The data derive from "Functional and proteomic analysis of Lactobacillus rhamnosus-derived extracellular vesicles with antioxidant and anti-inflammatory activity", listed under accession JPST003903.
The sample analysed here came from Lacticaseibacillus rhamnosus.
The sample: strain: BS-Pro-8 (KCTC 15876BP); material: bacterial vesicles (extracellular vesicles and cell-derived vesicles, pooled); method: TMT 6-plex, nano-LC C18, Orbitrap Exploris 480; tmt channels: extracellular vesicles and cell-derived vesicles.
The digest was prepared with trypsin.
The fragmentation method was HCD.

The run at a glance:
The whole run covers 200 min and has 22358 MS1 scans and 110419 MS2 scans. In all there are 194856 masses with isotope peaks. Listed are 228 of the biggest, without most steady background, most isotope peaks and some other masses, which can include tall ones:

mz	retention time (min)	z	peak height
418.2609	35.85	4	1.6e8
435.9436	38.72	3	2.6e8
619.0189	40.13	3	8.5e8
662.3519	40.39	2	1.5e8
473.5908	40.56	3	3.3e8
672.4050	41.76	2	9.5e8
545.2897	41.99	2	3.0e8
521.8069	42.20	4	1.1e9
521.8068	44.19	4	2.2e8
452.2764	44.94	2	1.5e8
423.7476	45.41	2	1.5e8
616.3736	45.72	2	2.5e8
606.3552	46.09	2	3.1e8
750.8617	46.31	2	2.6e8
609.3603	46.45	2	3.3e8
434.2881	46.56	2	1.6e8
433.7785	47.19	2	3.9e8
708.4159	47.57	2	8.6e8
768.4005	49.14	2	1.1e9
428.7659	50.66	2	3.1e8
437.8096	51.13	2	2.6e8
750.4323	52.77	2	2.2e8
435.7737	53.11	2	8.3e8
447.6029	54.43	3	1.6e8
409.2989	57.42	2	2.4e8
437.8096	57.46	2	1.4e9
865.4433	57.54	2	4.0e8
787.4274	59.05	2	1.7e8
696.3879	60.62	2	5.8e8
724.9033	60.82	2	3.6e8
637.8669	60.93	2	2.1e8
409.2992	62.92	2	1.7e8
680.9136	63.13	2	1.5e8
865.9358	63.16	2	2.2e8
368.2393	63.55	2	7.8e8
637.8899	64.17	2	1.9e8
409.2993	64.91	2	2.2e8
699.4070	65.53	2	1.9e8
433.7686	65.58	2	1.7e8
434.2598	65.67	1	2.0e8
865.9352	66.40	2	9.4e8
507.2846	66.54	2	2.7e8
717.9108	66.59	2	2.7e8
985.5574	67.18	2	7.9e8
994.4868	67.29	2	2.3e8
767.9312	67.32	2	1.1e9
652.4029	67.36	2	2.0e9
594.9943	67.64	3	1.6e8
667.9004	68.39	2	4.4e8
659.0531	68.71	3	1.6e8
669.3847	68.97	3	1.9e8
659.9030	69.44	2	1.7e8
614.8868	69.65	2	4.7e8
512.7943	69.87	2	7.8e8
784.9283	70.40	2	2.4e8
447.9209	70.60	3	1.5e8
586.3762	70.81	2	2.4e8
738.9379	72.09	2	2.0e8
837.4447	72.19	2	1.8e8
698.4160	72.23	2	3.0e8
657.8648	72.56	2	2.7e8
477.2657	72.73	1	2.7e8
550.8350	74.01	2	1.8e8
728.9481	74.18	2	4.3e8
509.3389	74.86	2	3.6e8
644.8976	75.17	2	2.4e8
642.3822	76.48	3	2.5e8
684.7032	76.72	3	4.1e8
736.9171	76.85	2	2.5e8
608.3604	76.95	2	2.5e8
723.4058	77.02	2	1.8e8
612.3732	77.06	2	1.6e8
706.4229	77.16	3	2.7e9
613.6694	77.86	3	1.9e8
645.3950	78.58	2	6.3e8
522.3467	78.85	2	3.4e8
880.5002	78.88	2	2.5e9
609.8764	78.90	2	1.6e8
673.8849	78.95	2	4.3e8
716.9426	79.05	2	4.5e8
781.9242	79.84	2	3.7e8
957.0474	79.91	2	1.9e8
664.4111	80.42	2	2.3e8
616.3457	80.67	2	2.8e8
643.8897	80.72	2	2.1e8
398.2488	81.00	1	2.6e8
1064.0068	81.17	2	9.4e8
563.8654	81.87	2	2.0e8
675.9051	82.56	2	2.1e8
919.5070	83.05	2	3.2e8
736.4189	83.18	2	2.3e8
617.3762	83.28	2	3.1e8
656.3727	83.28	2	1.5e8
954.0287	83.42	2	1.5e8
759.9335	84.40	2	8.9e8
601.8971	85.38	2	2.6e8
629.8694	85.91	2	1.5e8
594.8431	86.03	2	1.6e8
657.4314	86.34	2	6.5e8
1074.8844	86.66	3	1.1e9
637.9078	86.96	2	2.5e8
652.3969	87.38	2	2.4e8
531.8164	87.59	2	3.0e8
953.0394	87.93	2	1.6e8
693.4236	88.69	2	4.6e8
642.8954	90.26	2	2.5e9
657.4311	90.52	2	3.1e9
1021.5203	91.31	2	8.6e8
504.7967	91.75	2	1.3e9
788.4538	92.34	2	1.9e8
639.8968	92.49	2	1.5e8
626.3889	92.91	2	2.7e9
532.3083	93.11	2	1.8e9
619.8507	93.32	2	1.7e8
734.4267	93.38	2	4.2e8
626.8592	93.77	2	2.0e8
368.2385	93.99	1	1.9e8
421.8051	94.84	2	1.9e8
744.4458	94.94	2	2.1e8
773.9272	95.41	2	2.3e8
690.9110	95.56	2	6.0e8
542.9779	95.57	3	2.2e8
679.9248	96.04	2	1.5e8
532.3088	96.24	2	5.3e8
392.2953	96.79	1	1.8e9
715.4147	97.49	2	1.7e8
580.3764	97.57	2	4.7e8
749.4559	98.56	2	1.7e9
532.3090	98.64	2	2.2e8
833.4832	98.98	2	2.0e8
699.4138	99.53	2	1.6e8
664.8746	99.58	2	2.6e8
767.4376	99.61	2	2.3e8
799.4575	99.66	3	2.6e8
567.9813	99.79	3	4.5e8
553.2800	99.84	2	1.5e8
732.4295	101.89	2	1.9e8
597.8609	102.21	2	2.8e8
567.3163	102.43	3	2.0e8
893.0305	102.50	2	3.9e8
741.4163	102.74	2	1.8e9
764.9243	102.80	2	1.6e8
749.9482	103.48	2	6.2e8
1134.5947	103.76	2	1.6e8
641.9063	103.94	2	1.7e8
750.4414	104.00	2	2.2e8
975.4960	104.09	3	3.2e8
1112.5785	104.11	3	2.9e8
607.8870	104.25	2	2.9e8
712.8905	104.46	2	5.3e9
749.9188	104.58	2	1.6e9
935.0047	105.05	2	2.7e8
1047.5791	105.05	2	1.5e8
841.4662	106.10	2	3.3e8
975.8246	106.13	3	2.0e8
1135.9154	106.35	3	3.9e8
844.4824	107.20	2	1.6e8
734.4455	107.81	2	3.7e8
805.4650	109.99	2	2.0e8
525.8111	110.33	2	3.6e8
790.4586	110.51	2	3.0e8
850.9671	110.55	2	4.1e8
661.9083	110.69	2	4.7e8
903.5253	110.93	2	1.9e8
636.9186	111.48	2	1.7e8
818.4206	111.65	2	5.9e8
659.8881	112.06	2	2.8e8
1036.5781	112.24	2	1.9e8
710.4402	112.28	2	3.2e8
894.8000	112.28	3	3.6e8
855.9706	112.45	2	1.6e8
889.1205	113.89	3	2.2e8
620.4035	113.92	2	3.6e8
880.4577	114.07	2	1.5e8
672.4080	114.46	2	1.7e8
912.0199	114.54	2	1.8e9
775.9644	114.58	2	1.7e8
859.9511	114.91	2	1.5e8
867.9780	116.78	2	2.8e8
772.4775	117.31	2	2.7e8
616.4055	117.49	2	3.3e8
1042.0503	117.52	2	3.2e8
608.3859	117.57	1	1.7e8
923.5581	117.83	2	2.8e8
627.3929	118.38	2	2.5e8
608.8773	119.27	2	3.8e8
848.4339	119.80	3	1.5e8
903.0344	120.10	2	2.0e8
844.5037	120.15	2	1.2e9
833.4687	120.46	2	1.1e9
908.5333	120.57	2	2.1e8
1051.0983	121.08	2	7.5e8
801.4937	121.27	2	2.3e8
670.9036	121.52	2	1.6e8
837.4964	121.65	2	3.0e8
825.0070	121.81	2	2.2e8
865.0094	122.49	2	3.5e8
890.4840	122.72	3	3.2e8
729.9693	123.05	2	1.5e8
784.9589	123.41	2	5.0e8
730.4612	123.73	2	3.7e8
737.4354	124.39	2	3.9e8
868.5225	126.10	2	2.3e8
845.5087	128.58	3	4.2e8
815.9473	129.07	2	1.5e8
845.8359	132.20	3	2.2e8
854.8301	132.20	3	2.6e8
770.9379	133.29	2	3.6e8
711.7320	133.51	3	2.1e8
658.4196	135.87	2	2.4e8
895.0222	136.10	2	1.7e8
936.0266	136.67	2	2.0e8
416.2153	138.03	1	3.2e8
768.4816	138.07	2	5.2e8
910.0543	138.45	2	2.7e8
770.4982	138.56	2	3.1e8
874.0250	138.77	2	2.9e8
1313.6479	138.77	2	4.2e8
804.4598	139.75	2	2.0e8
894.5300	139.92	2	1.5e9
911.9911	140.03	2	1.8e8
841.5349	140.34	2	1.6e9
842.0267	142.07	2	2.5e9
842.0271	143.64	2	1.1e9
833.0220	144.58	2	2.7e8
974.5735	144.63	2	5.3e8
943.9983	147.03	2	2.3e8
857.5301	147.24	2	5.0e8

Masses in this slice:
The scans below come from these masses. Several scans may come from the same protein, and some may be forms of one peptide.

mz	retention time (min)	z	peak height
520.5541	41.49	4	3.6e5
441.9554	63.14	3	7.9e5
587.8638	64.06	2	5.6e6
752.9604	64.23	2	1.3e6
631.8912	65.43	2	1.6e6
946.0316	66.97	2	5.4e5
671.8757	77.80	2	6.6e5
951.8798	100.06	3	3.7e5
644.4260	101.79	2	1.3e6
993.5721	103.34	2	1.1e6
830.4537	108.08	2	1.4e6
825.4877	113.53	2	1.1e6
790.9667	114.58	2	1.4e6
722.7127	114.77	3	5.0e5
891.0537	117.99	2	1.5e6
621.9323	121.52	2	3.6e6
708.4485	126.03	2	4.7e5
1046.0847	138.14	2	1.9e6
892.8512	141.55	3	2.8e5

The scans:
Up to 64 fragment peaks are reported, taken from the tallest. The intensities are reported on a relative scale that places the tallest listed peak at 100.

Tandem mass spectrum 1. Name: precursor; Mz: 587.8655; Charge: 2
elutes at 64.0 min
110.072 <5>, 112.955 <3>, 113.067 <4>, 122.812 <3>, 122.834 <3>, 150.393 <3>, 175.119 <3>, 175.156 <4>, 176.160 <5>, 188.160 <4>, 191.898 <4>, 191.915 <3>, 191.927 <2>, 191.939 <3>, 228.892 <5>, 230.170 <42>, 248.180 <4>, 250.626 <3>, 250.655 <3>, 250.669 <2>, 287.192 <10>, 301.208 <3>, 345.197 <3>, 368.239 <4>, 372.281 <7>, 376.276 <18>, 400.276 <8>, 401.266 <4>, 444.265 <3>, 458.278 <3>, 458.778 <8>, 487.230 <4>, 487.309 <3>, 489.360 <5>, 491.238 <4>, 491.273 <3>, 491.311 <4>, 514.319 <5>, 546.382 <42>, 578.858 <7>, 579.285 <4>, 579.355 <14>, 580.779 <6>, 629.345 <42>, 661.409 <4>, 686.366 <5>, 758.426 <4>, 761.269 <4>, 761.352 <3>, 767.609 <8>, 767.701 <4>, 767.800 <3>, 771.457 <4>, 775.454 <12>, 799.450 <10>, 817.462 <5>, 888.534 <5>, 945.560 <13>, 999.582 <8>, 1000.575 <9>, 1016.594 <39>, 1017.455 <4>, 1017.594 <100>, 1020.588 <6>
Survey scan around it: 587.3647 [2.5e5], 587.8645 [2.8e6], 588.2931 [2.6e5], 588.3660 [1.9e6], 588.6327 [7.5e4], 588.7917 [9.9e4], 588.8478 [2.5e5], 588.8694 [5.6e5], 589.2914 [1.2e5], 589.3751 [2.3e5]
Interpreted peaks: y1 +K[TMT6plex] (376.276) | y2 +L (489.360) | y3 +G (546.382) | y4 +D (661.409) | y5 +N (775.454) | y6 +I (888.534) | b1 +[TMT6plex]-G (287.192) | b2 +I (400.276) | b3 +N (514.319) | b4 +D (629.345) | b5 +G (686.366) | b6 +L (799.450) | y5-NH3 (758.426) | a2 (372.281) | a6 (771.457) | p-H2O^2 (578.858) | p-NH3^2 (579.355) | whole tag (230.170)
Call: [TMT6plex]-GINDGLK[TMT6plex] [99%]
Protein: WelH (welH, Q58Z23)

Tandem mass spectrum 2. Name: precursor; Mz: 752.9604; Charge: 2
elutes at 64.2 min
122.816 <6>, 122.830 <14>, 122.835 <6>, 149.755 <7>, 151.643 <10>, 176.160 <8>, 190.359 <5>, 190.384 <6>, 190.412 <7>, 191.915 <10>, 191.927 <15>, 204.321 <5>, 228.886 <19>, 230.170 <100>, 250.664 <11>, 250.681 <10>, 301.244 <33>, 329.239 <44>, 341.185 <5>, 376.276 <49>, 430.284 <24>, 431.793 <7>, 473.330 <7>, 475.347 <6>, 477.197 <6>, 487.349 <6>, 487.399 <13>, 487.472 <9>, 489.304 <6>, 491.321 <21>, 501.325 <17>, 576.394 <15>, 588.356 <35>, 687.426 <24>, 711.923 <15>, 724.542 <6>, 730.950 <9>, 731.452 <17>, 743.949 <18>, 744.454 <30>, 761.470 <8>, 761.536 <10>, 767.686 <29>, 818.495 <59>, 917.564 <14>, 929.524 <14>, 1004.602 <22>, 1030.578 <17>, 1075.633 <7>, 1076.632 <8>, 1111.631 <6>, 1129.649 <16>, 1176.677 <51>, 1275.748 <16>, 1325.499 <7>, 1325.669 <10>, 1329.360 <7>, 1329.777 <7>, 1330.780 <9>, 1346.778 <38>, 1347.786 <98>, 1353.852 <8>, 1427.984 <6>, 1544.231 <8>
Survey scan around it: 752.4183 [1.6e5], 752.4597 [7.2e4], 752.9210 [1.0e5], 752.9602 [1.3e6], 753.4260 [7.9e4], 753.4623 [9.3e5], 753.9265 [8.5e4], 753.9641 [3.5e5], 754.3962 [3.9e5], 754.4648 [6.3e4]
Interpreted peaks: y1 +K[TMT6plex] (376.276) | y2 +V (475.347) | y3 +T (576.394) | y5 +GQ (761.470) | y6 +G (818.495) | y7 +V (917.564) | y8 +S (1004.602) | y9 +A (1075.633) | y10 +T (1176.677) | b1 +[TMT6plex]-V (329.239) | b2 +T (430.284) | b3 +A (501.325) | b4 +S (588.356) | b5 +V (687.426) | b6 +G (744.454) | b8 +GQ (929.524) | b9 +T (1030.578) | b10 +V (1129.649) | b10-H2O (1111.631) | a1 (301.244) | a3 (473.330) | p-H2O^2 (743.949) | whole tag (230.170) | y9+i (1076.632)
Call: [TMT6plex]-VTASVGGQTVK[TMT6plex] [99%]
Protein: DUF5110 domain-containing protein (E6L36_00895, A0A508YJC4)

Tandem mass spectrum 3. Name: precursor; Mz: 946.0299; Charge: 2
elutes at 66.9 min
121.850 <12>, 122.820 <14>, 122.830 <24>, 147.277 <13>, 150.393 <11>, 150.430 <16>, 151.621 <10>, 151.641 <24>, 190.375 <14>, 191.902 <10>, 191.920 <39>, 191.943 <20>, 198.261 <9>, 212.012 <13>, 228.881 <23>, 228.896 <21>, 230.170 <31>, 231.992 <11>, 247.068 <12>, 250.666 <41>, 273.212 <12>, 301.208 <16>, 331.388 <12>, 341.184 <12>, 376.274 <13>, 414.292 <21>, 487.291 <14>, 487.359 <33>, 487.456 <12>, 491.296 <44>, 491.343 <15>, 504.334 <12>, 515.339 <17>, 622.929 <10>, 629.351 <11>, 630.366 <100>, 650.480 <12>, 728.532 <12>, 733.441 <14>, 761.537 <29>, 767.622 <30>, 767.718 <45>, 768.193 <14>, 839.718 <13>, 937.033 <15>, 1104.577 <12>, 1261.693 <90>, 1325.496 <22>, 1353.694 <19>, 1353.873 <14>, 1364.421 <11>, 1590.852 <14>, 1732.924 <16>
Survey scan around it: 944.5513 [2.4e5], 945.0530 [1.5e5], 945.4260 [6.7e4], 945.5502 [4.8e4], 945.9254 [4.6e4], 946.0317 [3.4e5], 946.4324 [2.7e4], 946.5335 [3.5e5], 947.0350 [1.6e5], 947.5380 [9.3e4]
Interpreted peaks: y1 +K[TMT6plex] (376.274) | y2 +Q (504.334) | y4 +TQ (733.441) | y10 (1261.693) | y13 +LTD (1590.852) | b1 +[TMT6plex]-A (301.208) | b2 +L (414.292) | b3 +T (515.339) | b4 +D (630.366) | a1 (273.212) | p-H2O^2 (937.033) | whole tag (230.170)
Call: [TMT6plex]-ALTDPTTSAATQQK[TMT6plex] [90%]
Protein: DUF5110 domain-containing protein (E6L36_00895, A0A508YJC4)

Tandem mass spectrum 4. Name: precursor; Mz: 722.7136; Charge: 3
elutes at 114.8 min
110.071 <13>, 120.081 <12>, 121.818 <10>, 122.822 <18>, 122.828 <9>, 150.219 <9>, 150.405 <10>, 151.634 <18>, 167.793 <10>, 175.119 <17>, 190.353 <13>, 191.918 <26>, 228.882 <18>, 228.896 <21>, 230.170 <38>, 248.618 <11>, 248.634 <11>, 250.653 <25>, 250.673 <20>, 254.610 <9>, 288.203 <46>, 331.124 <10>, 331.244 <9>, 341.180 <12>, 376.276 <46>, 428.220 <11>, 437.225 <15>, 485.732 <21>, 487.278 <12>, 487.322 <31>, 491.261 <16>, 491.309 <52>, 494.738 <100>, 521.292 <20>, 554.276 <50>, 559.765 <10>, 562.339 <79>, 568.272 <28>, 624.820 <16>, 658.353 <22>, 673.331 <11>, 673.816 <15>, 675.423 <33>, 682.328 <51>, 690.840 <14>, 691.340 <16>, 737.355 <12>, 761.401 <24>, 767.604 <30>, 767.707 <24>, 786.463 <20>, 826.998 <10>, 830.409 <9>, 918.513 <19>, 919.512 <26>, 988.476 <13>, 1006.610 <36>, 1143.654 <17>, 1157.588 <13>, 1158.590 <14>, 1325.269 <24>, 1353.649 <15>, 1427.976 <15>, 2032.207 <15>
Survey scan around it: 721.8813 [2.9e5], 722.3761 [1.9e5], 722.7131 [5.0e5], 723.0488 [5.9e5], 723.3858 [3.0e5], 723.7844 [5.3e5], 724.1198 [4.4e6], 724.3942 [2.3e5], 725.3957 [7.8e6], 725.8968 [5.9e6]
Interpreted peaks: y1 +K[TMT6plex] (376.276) | y3 +AD (562.339) | y4 +L (675.423) | y6 +DQ (918.513) | b2 +[TMT6plex]-QY (521.292) | b3 +H (658.353) | b5^2 +TN (437.225) | b6 +D (988.476) | b6^2 (494.738) | b7^2 +F (568.272) | b8^2 +L (624.820) | b9^2 +D (682.328) | y5-NH3 (786.463) | b5-H2O^2 (428.220) | b6-H2O^2 (485.732) | b7-NH3^2 (559.765) | b9-NH3^2 (673.816) | b10-H2O^2 (737.355) | internal-TND (331.124) | H immonium (110.071) | F immonium (120.081) | whole tag (230.170)
Call: [TMT6plex]-QYHTNDFLDQLADK[TMT6plex] [99%]
Protein: DUF5110 domain-containing protein (E6L36_00895, A0A508YJC4)

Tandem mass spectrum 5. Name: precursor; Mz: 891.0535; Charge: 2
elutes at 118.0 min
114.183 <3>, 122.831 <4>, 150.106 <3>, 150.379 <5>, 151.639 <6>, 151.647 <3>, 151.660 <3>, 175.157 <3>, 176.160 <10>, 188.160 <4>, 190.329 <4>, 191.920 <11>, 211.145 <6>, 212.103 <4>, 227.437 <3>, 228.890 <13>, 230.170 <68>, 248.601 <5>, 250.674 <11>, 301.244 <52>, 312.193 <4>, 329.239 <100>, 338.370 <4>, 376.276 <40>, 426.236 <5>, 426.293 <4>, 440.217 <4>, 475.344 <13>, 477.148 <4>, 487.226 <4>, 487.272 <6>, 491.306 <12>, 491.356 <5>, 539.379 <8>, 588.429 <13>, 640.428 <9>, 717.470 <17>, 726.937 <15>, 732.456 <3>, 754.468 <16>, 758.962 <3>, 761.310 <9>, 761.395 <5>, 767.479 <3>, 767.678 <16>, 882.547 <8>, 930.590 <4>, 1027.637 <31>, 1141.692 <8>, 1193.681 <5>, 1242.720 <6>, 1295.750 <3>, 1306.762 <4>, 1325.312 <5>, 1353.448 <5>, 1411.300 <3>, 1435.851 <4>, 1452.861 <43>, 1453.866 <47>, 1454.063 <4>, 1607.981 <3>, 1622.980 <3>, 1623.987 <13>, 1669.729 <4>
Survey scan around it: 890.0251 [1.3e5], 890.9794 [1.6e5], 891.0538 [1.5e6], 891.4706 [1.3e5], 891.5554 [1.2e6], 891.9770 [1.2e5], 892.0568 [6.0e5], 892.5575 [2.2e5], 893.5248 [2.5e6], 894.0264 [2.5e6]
Interpreted peaks: y1 +K[TMT6plex] (376.276) | y2 +V (475.344) | y3 +L (588.429) | y4 +E (717.470) | y6 +NV (930.590) | y7 +P (1027.637) | y8 +N (1141.692) | y9 +T (1242.720) | y11 +PL (1452.861) | y11^2 (726.937) | b1 +[TMT6plex]-V (329.239) | b2 +P (426.293) | b3 +L (539.379) | b4 +T (640.428) | b5 +N (754.468) | b9 (1193.681) | b10 +L (1306.762) | y11-NH3 (1435.851) | a1 (301.244) | p-NH3^2 (882.547) | internal-PL (211.145) | internal-NP (212.103) | internal-PLT (312.193) | internal-PLTN (426.236) | internal-PNVE (440.217) | whole tag (230.170) | y11+i (1453.866)
Call: [TMT6plex]-VPLTNPNVELVK[TMT6plex] [99%]
Protein: DUF5110 domain-containing protein (E6L36_00895, A0A508YJC4)

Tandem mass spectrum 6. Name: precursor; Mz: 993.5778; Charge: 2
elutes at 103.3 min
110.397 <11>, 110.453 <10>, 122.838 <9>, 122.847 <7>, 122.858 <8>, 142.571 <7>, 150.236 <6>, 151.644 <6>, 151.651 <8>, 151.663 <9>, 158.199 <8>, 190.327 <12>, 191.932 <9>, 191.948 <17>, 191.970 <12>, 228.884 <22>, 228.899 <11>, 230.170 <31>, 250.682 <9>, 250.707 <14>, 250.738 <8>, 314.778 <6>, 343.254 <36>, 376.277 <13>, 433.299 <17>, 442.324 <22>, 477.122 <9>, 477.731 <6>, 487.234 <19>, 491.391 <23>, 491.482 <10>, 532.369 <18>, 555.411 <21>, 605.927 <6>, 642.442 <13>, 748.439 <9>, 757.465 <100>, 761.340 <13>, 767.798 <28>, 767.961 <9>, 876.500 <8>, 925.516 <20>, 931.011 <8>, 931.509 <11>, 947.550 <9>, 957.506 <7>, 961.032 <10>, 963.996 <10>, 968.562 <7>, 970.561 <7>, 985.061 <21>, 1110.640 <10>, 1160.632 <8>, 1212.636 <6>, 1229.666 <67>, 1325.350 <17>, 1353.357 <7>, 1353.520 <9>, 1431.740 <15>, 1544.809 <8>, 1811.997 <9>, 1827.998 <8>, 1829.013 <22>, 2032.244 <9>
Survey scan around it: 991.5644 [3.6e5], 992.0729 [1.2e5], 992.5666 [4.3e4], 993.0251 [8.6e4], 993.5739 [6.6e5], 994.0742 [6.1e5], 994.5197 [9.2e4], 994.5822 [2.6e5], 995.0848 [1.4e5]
Interpreted peaks: y1 +K[TMT6plex] (376.277) | y2 +G (433.299) | y3 +V (532.369) | y5 +SE (748.439) | y6 +Q (876.500) | y7 +A (947.550) | y10 +PNA (1229.666) | y12 +SD (1431.740) | y13 +L (1544.809) | b1 +[TMT6plex]-L (343.254) | b2 +V (442.324) | b3 +L (555.411) | b4 +S (642.442) | b5 +D (757.465) | b7 +PN (968.562) | b9 +AA (1110.640) | y10-NH3 (1212.636) | p-NH3^2 (985.061) | whole tag (230.170)
Call: [TMT6plex]-LVLSDPNAAQSEVGK[TMT6plex] [90%]
Protein: DUF5110 domain-containing protein (E6L36_00895, A0A508YJC4)

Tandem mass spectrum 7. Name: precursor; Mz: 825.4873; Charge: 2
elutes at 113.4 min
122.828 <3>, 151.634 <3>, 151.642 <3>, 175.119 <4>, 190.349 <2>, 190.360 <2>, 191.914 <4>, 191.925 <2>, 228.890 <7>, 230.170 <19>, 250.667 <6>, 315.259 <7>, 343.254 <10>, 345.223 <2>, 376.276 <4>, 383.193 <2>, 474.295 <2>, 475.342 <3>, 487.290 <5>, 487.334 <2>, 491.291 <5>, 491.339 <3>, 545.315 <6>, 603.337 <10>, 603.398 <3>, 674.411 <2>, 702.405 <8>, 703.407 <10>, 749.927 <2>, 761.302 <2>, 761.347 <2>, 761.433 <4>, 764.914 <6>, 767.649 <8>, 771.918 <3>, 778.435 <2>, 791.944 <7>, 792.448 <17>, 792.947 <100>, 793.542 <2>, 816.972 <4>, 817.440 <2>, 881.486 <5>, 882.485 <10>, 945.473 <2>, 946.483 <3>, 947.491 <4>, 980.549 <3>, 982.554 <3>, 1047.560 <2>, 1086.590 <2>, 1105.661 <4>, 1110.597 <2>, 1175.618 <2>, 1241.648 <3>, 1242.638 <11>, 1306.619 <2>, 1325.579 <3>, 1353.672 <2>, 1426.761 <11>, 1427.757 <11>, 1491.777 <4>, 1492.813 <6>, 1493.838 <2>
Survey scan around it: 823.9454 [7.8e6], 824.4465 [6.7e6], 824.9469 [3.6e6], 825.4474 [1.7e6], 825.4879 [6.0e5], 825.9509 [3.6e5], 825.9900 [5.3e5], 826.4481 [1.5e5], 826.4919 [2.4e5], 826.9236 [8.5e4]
Interpreted peaks: y1 +K[TMT6plex] (376.276) | y2 +V (475.342) | y3 +Q (603.398) | y7 (1105.661) | b3 +[TMT6plex]-SID (545.315) | b7 (1047.560) | b8 +Q (1175.618) | p-NH3^2 (816.972) | whole tag (230.170)
Call: [TMT6plex]-SIDQNFLQVK[TMT6plex] [90%]
Protein: DUF5110 domain-containing protein (E6L36_00895, A0A508YJC4)
Likely interfering peptide: [TMT6plex]-IMEVPVGEAM[Oxidation]IGR (2+, m/z 823.95): y1 (175.119) | y3 (345.223) | b2 (474.295) | b3 (603.337) | b4 (702.405) | y9 (945.473)

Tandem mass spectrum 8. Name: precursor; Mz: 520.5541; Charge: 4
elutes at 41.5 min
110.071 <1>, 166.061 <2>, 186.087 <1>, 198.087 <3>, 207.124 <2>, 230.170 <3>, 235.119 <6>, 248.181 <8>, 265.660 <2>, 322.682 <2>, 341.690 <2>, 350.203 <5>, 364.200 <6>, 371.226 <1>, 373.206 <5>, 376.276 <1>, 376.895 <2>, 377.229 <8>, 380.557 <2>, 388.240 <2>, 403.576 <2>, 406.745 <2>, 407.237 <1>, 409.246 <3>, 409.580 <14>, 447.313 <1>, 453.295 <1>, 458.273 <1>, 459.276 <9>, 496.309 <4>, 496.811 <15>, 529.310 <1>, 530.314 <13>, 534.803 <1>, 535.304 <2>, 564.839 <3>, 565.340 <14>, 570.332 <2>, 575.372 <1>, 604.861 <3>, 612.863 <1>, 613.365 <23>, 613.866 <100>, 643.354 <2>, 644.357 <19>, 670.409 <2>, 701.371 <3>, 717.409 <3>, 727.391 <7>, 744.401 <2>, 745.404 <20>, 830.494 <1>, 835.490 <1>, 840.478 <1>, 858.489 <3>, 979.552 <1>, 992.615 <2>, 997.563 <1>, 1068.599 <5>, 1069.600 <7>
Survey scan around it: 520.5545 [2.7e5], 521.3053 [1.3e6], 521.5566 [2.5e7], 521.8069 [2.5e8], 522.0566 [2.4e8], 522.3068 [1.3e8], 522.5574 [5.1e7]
Interpreted peaks: nothing assigned
Call: unidentified

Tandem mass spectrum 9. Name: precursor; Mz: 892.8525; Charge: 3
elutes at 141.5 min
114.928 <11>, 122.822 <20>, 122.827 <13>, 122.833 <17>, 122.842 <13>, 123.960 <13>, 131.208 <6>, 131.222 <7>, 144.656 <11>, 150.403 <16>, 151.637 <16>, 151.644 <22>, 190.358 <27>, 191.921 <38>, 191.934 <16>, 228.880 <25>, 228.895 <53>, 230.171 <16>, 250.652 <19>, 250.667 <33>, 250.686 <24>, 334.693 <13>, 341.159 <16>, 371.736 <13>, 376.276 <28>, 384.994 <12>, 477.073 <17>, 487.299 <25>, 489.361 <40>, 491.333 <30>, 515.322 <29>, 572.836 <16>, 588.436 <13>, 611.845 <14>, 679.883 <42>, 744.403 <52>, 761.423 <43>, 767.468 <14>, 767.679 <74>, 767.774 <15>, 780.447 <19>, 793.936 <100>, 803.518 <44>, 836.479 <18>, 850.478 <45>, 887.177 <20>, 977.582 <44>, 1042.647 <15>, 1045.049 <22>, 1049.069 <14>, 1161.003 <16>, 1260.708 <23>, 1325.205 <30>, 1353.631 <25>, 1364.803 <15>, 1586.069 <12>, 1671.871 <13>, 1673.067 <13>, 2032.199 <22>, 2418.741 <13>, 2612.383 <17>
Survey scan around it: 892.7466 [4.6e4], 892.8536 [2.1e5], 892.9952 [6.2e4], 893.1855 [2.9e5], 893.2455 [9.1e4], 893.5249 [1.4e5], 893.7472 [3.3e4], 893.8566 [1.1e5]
Interpreted peaks: y1 +K[TMT6plex] (376.276) | y2 +L (489.361) | y6 (803.518) | y8 +SS (977.582) | b5^2 (515.322) | b6^2 +D (572.836) | b8^2 +VD (679.883) | b9^2 +E (744.403) | b10^2 +V (793.936) | b11^2 +I (850.478) | b16^2 (1045.049) | p-NH3^3 (887.177) | whole tag (230.171)
Call: [TMT6plex]-EVK[TMT6plex]VDDVDEVISSGSAVLK[TMT6plex] [99%]
Protein: WelH (welH, Q58Z23)

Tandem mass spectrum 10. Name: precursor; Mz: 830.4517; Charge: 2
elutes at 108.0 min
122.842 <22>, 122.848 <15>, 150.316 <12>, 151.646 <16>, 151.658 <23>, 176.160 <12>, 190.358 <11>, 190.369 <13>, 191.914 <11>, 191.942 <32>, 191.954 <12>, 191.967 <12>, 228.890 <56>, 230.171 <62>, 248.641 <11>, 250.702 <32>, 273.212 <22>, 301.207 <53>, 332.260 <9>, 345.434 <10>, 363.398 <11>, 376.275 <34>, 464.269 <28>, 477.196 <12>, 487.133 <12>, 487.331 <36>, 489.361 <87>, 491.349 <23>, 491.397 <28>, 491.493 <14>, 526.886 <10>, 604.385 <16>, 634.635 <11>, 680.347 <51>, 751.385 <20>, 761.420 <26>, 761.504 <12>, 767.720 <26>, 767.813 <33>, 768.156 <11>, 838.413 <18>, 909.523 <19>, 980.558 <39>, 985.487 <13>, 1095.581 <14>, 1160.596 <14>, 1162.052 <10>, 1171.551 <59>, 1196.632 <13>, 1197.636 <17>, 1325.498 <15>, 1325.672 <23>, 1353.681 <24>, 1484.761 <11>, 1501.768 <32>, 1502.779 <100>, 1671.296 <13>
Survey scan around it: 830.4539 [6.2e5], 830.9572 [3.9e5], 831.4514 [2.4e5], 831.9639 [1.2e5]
Interpreted peaks: y1 +K[TMT6plex] (376.275) | y2 +L (489.361) | y3 +D (604.385) | y6 +SFA (909.523) | y7 +A (980.558) | y8 +D (1095.581) | y9 +T (1196.632) | b1 +[TMT6plex]-A (301.207) | b2 +Y (464.269) | b4 +TD (680.347) | b5 +A (751.385) | b6 +S (838.413) | b7 +F (985.487) | b9 +AD (1171.551) | a1 (273.212) | whole tag (230.171) | y9+i (1197.636)
Call: [TMT6plex]-AYTDASFADLK[TMT6plex] [99%]
Protein: DUF5110 domain-containing protein (E6L36_00895, A0A508YJC4)

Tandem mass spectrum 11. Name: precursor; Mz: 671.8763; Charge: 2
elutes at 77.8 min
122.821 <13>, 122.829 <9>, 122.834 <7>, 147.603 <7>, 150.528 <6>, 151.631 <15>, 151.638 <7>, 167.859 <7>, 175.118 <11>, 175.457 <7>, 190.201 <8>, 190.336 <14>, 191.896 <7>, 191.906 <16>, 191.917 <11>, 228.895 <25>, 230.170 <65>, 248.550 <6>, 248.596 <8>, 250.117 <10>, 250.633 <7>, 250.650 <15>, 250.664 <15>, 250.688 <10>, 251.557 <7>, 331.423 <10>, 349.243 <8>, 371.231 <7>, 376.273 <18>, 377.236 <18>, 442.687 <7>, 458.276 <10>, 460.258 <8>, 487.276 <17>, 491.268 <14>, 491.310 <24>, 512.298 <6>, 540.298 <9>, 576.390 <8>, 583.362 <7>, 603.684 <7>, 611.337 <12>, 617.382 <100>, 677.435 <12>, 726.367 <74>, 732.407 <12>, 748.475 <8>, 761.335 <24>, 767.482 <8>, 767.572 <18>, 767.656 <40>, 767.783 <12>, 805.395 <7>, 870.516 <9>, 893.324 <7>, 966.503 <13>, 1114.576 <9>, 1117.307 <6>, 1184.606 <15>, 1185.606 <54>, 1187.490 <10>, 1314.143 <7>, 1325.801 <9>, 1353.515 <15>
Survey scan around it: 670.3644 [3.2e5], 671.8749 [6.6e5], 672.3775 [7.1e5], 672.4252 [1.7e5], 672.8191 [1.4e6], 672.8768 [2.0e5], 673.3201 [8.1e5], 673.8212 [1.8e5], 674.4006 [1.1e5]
Interpreted peaks: y1 +K[TMT6plex] (376.273) | y4 +PSG (617.382) | y5 +D (732.407) | y7 +YA (966.503) | b1 +[TMT6plex]-F (377.236) | b2 +Y (540.298) | b3 +A (611.337) | b4 +D (726.367) | b5-H2O (805.395) | a1 (349.243) | a2 (512.298) | whole tag (230.170)
Call: [TMT6plex]-FYADPSGK[TMT6plex] [65%]
Protein: DUF5110 domain-containing protein (E6L36_00895, A0A508YJC4), if the peptide is right

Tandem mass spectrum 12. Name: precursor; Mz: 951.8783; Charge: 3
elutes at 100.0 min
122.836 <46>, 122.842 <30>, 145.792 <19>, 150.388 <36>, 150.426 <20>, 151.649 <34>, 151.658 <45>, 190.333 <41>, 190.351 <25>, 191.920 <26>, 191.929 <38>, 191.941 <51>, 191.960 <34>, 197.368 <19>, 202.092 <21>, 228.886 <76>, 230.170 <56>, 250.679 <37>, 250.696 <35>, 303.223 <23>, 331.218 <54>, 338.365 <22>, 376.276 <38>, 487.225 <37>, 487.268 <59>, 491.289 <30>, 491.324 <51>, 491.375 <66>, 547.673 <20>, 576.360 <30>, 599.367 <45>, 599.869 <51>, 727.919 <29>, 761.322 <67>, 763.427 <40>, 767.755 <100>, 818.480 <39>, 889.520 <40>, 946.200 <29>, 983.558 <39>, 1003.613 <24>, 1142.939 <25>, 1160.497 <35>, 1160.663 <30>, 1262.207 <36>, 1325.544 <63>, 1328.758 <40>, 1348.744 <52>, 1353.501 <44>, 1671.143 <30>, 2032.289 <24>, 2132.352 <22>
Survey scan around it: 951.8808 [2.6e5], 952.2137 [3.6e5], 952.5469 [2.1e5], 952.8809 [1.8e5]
Interpreted peaks: y1 +K[TMT6plex] (376.276) | y3 +AE (576.360) | y5 +LE (818.480) | y6 +A (889.520) | y9 +GTL (1160.663) | y11 +PA (1328.758) | y20^2 (1262.207) | b1 +[TMT6plex]-T (331.218) | b7^2 (599.367) | b9^2 +EQ (727.919) | b10^2 +A (763.427) | a1 (303.223) | p-NH3^3 (946.200) | whole tag (230.170) | b7^2+i (599.869)
Call: [TMT6plex]-TPVTK[TMT6plex]PDEQAPAGTLALEAEK[TMT6plex] [90%]
Protein: DUF5110 domain-containing protein (E6L36_00895, A0A508YJC4)

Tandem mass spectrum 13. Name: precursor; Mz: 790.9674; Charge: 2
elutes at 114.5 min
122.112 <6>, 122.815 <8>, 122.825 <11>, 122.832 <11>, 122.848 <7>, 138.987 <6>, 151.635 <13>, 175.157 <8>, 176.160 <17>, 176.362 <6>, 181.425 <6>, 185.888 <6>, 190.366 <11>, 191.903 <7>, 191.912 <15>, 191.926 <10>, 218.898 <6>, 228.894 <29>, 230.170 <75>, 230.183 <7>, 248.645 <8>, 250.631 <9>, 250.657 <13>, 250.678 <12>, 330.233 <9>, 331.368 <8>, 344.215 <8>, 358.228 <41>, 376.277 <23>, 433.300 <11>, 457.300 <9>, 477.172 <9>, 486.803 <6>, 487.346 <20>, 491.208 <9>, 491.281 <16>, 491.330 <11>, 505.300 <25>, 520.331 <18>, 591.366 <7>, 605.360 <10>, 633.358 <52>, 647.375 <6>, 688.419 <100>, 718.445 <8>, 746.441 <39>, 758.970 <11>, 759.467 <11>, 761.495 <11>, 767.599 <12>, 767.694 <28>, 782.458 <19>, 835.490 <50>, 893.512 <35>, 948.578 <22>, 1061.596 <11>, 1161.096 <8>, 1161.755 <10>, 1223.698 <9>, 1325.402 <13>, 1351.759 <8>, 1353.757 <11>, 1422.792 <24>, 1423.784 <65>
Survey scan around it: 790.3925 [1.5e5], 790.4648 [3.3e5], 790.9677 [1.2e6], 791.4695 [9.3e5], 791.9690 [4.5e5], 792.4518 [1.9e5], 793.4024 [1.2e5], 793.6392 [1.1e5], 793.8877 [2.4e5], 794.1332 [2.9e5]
Interpreted peaks: y1 +K[TMT6plex] (376.277) | y2 +G (433.300) | y3 +S (520.331) | y4 +A (591.366) | y5 +P (688.419) | y6 +F (835.490) | y7 +I (948.578) | y9 +FQ (1223.698) | b1 +[TMT6plex]-Q (358.228) | b2 +F (505.300) | b3 +Q (633.358) | b4 +I (746.441) | b5 +F (893.512) | b7 +PA (1061.596) | a1 (330.233) | a3 (605.360) | a4 (718.445) | p-NH3^2 (782.458) | whole tag (230.170)
Call: [TMT6plex]-QFQIFPASGK[TMT6plex] [99%]
Protein: DUF5110 domain-containing protein (E6L36_00895, A0A508YJC4)

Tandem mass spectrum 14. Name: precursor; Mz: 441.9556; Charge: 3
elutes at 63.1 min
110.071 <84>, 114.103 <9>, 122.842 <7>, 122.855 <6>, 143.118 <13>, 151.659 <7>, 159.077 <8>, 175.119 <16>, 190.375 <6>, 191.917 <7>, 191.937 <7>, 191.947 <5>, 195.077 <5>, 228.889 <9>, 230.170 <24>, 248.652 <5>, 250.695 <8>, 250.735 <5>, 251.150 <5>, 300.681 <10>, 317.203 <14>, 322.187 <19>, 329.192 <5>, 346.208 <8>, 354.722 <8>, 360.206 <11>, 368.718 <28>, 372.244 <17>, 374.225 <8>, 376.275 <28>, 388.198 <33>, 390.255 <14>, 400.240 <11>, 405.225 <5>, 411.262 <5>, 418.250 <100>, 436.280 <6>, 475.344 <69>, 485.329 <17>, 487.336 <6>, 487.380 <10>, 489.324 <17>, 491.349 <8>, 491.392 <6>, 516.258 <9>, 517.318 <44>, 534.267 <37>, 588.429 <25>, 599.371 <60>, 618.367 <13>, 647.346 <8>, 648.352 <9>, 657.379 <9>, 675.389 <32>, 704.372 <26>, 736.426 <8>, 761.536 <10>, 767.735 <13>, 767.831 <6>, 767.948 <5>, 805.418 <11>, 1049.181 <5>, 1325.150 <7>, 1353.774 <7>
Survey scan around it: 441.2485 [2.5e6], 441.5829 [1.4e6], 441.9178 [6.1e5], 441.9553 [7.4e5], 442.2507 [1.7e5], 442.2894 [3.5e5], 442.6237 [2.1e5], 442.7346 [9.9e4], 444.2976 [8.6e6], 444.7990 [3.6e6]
Interpreted peaks: y1 +K[TMT6plex] (376.275) | y2 +V (475.344) | y3 +L (588.429) | b2 +[TMT6plex]-AA (372.244) | b3 +I (485.329) | b4 +N (599.371) | b5 +H (736.426) | b5^2 (368.718) | b5-NH3^2 (360.206) | p-NH3^3 (436.280) | H immonium (110.071) | whole tag (230.170)
Call: [TMT6plex]-AAINHLVK[TMT6plex] [99%]
Protein: DUF5110 domain-containing protein (E6L36_00895, A0A508YJC4)

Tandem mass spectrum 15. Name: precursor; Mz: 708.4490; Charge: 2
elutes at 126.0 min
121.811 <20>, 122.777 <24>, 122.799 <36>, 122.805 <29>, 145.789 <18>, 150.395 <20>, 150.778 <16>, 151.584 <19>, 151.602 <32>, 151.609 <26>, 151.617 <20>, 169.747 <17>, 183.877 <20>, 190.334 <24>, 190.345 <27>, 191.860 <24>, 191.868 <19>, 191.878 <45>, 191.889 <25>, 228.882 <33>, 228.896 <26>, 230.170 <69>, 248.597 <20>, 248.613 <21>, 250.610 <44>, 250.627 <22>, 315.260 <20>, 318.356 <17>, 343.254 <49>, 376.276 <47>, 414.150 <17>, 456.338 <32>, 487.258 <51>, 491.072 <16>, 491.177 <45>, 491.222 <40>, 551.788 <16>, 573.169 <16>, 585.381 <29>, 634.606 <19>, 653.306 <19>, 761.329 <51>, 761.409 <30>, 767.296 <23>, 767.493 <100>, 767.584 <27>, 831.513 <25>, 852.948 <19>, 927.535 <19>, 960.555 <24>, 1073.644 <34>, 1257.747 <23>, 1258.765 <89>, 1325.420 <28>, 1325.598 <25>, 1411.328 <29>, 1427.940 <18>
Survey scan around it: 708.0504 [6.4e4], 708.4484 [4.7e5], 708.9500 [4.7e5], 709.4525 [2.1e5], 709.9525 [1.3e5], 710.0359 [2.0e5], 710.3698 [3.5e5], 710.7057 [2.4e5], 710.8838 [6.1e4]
Interpreted peaks: y1 +K[TMT6plex] (376.276) | y6 (831.513) | y7 +E (960.555) | y8 +I (1073.644) | b1 +[TMT6plex]-L (343.254) | b2 +I (456.338) | b3 +E (585.381) | b7 (927.535) | a1 (315.260) | whole tag (230.170)
Call: [TMT6plex]-LIEAAEALK[TMT6plex] [98%]
Protein: DUF5110 domain-containing protein (E6L36_00895, A0A508YJC4)

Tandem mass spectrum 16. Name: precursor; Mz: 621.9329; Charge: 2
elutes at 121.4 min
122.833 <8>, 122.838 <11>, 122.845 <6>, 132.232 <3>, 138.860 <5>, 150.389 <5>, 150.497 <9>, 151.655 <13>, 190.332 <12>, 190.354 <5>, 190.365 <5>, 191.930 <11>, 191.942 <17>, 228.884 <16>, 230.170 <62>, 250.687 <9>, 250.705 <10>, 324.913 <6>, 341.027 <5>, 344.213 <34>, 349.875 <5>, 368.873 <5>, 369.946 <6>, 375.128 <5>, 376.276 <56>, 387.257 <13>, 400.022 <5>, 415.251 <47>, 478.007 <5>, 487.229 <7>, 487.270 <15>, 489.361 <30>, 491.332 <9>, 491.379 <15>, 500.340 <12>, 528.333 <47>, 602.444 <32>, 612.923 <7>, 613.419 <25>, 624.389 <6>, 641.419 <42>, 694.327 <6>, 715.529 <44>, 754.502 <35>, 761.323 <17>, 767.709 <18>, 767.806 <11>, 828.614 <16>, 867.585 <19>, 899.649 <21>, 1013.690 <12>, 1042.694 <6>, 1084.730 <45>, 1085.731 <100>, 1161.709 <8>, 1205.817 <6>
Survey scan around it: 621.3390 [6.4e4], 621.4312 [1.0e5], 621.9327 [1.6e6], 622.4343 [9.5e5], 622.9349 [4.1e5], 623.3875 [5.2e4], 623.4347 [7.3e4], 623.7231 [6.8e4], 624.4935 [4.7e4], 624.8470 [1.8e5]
Interpreted peaks: y1 +K[TMT6plex] (376.276) | y2 +L (489.361) | y3 +L (602.444) | y4 +L (715.529) | y5 +I (828.614) | y6 +A (899.649) | b1 +[TMT6plex]-N (344.213) | b2 +A (415.251) | b3 +I (528.333) | b4 +L (641.419) | b5 +L (754.502) | b6 +L (867.585) | b4-NH3 (624.389) | a2 (387.257) | a3 (500.340) | p-H2O^2 (612.923) | p-NH3^2 (613.419) | whole tag (230.170)
Call: [TMT6plex]-NAILLLK[TMT6plex] [99%]
Protein: WelH (welH, Q58Z23)

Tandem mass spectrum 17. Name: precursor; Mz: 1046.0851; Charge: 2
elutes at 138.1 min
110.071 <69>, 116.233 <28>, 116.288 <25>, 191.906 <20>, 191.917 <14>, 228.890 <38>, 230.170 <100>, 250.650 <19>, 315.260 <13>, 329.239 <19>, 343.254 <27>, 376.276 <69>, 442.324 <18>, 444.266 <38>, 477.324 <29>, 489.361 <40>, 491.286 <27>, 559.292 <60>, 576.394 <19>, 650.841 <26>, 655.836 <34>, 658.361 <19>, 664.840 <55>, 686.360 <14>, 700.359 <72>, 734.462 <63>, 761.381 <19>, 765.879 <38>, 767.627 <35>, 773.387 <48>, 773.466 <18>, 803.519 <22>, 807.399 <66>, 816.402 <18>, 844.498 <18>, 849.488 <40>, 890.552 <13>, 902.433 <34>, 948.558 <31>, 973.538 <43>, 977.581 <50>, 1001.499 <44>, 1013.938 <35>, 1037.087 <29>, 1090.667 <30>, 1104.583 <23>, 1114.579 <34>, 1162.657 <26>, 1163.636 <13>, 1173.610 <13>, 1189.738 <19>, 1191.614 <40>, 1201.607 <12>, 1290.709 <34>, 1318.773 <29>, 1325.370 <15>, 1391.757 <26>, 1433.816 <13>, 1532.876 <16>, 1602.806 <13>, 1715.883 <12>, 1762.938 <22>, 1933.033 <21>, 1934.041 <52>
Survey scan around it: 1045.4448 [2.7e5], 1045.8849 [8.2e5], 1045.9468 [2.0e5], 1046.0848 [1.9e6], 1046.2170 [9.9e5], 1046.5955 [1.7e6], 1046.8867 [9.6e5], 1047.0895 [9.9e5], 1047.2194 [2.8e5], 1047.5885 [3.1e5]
Relative to scan 9, the neutral mass is about 585.38 Da lighter. Recurring here: that scan's y1, y2, y6 and y8.
Interpreted peaks: y1 +K[TMT6plex] (376.276) | y2 +L (489.361) | y6 (803.519) | y7 +S (890.552) | y8 +S (977.581) | y9 +I (1090.667) | y10 +V (1189.738) | y11 +E (1318.773) | y12 +D (1433.816) | y13 +V (1532.876) | y15 +DD (1762.938) | b1 +[TMT6plex]-V (329.239) | b2 +D (444.266) | b3 +D (559.292) | b4 +V (658.361) | b5 +D (773.387) | b6 +E (902.433) | b7 +V (1001.499) | b8 +I (1114.579) | b9 +S (1201.607) | b14 (1602.806) | b15 +L (1715.883) | p-H2O^2 (1037.087) | whole tag (230.170)
Call: [TMT6plex]-VDDVDEVISSGSAVLK[TMT6plex] [99%]
Protein: WelH (welH, Q58Z23)
Likely interfering peptide: [TMT6plex]-IVTTEAEMSHAMTLTGADVVDGTVTK[TMT6plex] (3+, m/z 1045.88): b2 (442.324) | y2 (477.324) | y3 (576.394) | y5 (734.462) | b5 (773.466) | b6 (844.498) | y6 (849.488) | y7 (948.558) | b7 (973.538) | b8 (1104.583) | y9 (1162.657) | b9 (1191.614) | y11 (1290.709) | y12 (1391.757)

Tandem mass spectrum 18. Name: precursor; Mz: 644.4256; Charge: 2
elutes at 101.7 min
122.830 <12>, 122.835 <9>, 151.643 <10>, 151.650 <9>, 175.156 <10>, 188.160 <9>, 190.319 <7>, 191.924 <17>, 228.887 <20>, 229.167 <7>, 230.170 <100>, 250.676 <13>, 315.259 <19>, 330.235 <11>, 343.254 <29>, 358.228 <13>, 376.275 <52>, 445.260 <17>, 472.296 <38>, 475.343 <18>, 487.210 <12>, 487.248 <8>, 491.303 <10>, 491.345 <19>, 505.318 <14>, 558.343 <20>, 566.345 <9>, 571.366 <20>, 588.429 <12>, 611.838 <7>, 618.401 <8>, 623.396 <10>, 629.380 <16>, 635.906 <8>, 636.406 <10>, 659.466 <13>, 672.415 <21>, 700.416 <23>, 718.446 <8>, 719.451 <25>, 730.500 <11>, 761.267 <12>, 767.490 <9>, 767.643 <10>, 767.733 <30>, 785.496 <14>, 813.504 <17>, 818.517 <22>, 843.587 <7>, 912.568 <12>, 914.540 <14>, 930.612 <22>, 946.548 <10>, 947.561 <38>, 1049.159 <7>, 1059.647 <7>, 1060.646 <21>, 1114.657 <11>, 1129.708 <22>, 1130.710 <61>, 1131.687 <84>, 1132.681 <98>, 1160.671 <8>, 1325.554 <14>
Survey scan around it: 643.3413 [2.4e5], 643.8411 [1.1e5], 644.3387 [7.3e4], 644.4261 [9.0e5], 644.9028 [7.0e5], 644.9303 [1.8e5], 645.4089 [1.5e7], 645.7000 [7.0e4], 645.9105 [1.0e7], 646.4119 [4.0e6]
Interpreted peaks: y1 +K[TMT6plex] (376.275) | y2 +V (475.343) | y3 +L (588.429) | y4 +A (659.466) | y4^2 (330.235) | y5 +A (730.500) | y6 +L (843.587) | y7 +S (930.612) | b1 +[TMT6plex]-Q (358.228) | b2 +S (445.260) | b3 +L (558.343) | b4 +A (629.380) | b5 +A (700.416) | b6 +L (813.504) | b7 +V (912.568) | p-NH3^2 (635.906) | whole tag (230.170) | p-NH3^2+i (636.406)
Call: [TMT6plex]-QSLAALVK[TMT6plex] [99%]
Protein: DUF5110 domain-containing protein (E6L36_00895, A0A508YJC4)
Likely interfering peptide: [TMT6plex]-IEVTLEK[TMT6plex] (2+, m/z 645.41): b2 (472.296) | y2 (505.318) | b3 (571.366) | y3 (618.401) | b4 (672.415) | y4 (719.451) | b5 (785.496) | y5 (818.517) | b6 (914.540) | y6 (947.561)

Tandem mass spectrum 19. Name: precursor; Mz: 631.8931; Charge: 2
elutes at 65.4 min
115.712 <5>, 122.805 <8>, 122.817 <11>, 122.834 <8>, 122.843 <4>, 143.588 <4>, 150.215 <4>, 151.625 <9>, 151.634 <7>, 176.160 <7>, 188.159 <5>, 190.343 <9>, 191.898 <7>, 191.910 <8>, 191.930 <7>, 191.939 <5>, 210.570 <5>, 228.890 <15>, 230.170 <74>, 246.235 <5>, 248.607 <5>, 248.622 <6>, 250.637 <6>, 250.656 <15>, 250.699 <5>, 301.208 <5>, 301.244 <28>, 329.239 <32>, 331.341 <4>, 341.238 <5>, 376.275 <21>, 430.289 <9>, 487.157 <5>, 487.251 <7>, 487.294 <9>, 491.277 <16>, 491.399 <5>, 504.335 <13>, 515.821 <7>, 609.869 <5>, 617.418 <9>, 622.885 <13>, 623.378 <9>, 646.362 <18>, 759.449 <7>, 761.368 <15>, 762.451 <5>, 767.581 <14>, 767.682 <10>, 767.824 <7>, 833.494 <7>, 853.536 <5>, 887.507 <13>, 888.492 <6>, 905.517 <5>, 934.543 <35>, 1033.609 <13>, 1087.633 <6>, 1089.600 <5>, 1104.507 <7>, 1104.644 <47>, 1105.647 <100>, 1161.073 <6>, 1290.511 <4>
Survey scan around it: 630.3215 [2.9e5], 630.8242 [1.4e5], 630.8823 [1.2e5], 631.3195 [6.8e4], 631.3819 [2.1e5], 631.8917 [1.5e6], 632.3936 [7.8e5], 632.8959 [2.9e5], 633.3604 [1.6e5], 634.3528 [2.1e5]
Interpreted peaks: y1 +K[TMT6plex] (376.275) | y2 +Q (504.335) | y3 +L (617.418) | y5 +SE (833.494) | y6 +T (934.543) | b1 +[TMT6plex]-V (329.239) | b2 +T (430.289) | b4 +SE (646.362) | b5 +L (759.449) | b6 +Q (887.507) | a1 (301.244) | p-H2O^2 (622.885) | p-NH3^2 (623.378) | whole tag (230.170)
Call: [TMT6plex]-VTSELQK[TMT6plex] [98%]
Protein: DUF5110 domain-containing protein (E6L36_00895, A0A508YJC4)

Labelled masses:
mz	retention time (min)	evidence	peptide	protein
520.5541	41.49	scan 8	unlabelled	-
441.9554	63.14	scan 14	[TMT6plex]-AAINHLVK[TMT6plex]	DUF5110 domain-containing protein (A0A508YJC4)
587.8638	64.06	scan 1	[TMT6plex]-GINDGLK[TMT6plex]	welH
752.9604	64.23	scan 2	[TMT6plex]-VTASVGGQTVK[TMT6plex]	DUF5110 domain-containing protein (A0A508YJC4)
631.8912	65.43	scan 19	[TMT6plex]-VTSELQK[TMT6plex]	DUF5110 domain-containing protein (A0A508YJC4)
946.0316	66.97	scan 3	[TMT6plex]-ALTDPTTSAATQQK[TMT6plex]	DUF5110 domain-containing protein (A0A508YJC4)
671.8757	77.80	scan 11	[TMT6plex]-FYADPSGK[TMT6plex] (uncertain)	DUF5110 domain-containing protein (A0A508YJC4), if the peptide is right
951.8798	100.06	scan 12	[TMT6plex]-TPVTK[TMT6plex]PDEQAPAGTLALEAEK[TMT6plex]	DUF5110 domain-containing protein (A0A508YJC4)
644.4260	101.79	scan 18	[TMT6plex]-QSLAALVK[TMT6plex]	DUF5110 domain-containing protein (A0A508YJC4)
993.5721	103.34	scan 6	[TMT6plex]-LVLSDPNAAQSEVGK[TMT6plex]	DUF5110 domain-containing protein (A0A508YJC4)
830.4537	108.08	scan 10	[TMT6plex]-AYTDASFADLK[TMT6plex]	DUF5110 domain-containing protein (A0A508YJC4)
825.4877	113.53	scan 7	[TMT6plex]-SIDQNFLQVK[TMT6plex]	DUF5110 domain-containing protein (A0A508YJC4)
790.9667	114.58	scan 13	[TMT6plex]-QFQIFPASGK[TMT6plex]	DUF5110 domain-containing protein (A0A508YJC4)
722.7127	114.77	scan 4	[TMT6plex]-QYHTNDFLDQLADK[TMT6plex]	DUF5110 domain-containing protein (A0A508YJC4)
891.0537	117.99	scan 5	[TMT6plex]-VPLTNPNVELVK[TMT6plex]	DUF5110 domain-containing protein (A0A508YJC4)
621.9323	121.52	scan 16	[TMT6plex]-NAILLLK[TMT6plex]	welH
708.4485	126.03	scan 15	[TMT6plex]-LIEAAEALK[TMT6plex]	DUF5110 domain-containing protein (A0A508YJC4)
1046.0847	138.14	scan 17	[TMT6plex]-VDDVDEVISSGSAVLK[TMT6plex]	welH
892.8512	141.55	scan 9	[TMT6plex]-EVK[TMT6plex]VDDVDEVISSGSAVLK[TMT6plex]	welH

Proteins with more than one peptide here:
- Scans 1, 9, 16 and 17: 4 peptides of WelH (welH, Q58Z23). These scans cover residues 128-146, 213-219 and 258-264 of its 272 residues.
- Scans 2, 3, 4, 5, 6, 7, 10, 12, 13, 14, 15, 18 and 19: 13 peptides of DUF5110 domain-containing protein (E6L36_00895, A0A508YJC4). These scans cover residues 728-737, 762-768, 804-814, 836-859, 1200-1220, 1248-1259, 1434-1442, 1533-1546, 1565-1572, 1599-1613, 1648-1658 and 1687-1694 of its 1794 residues. Scan 11 may belong here too.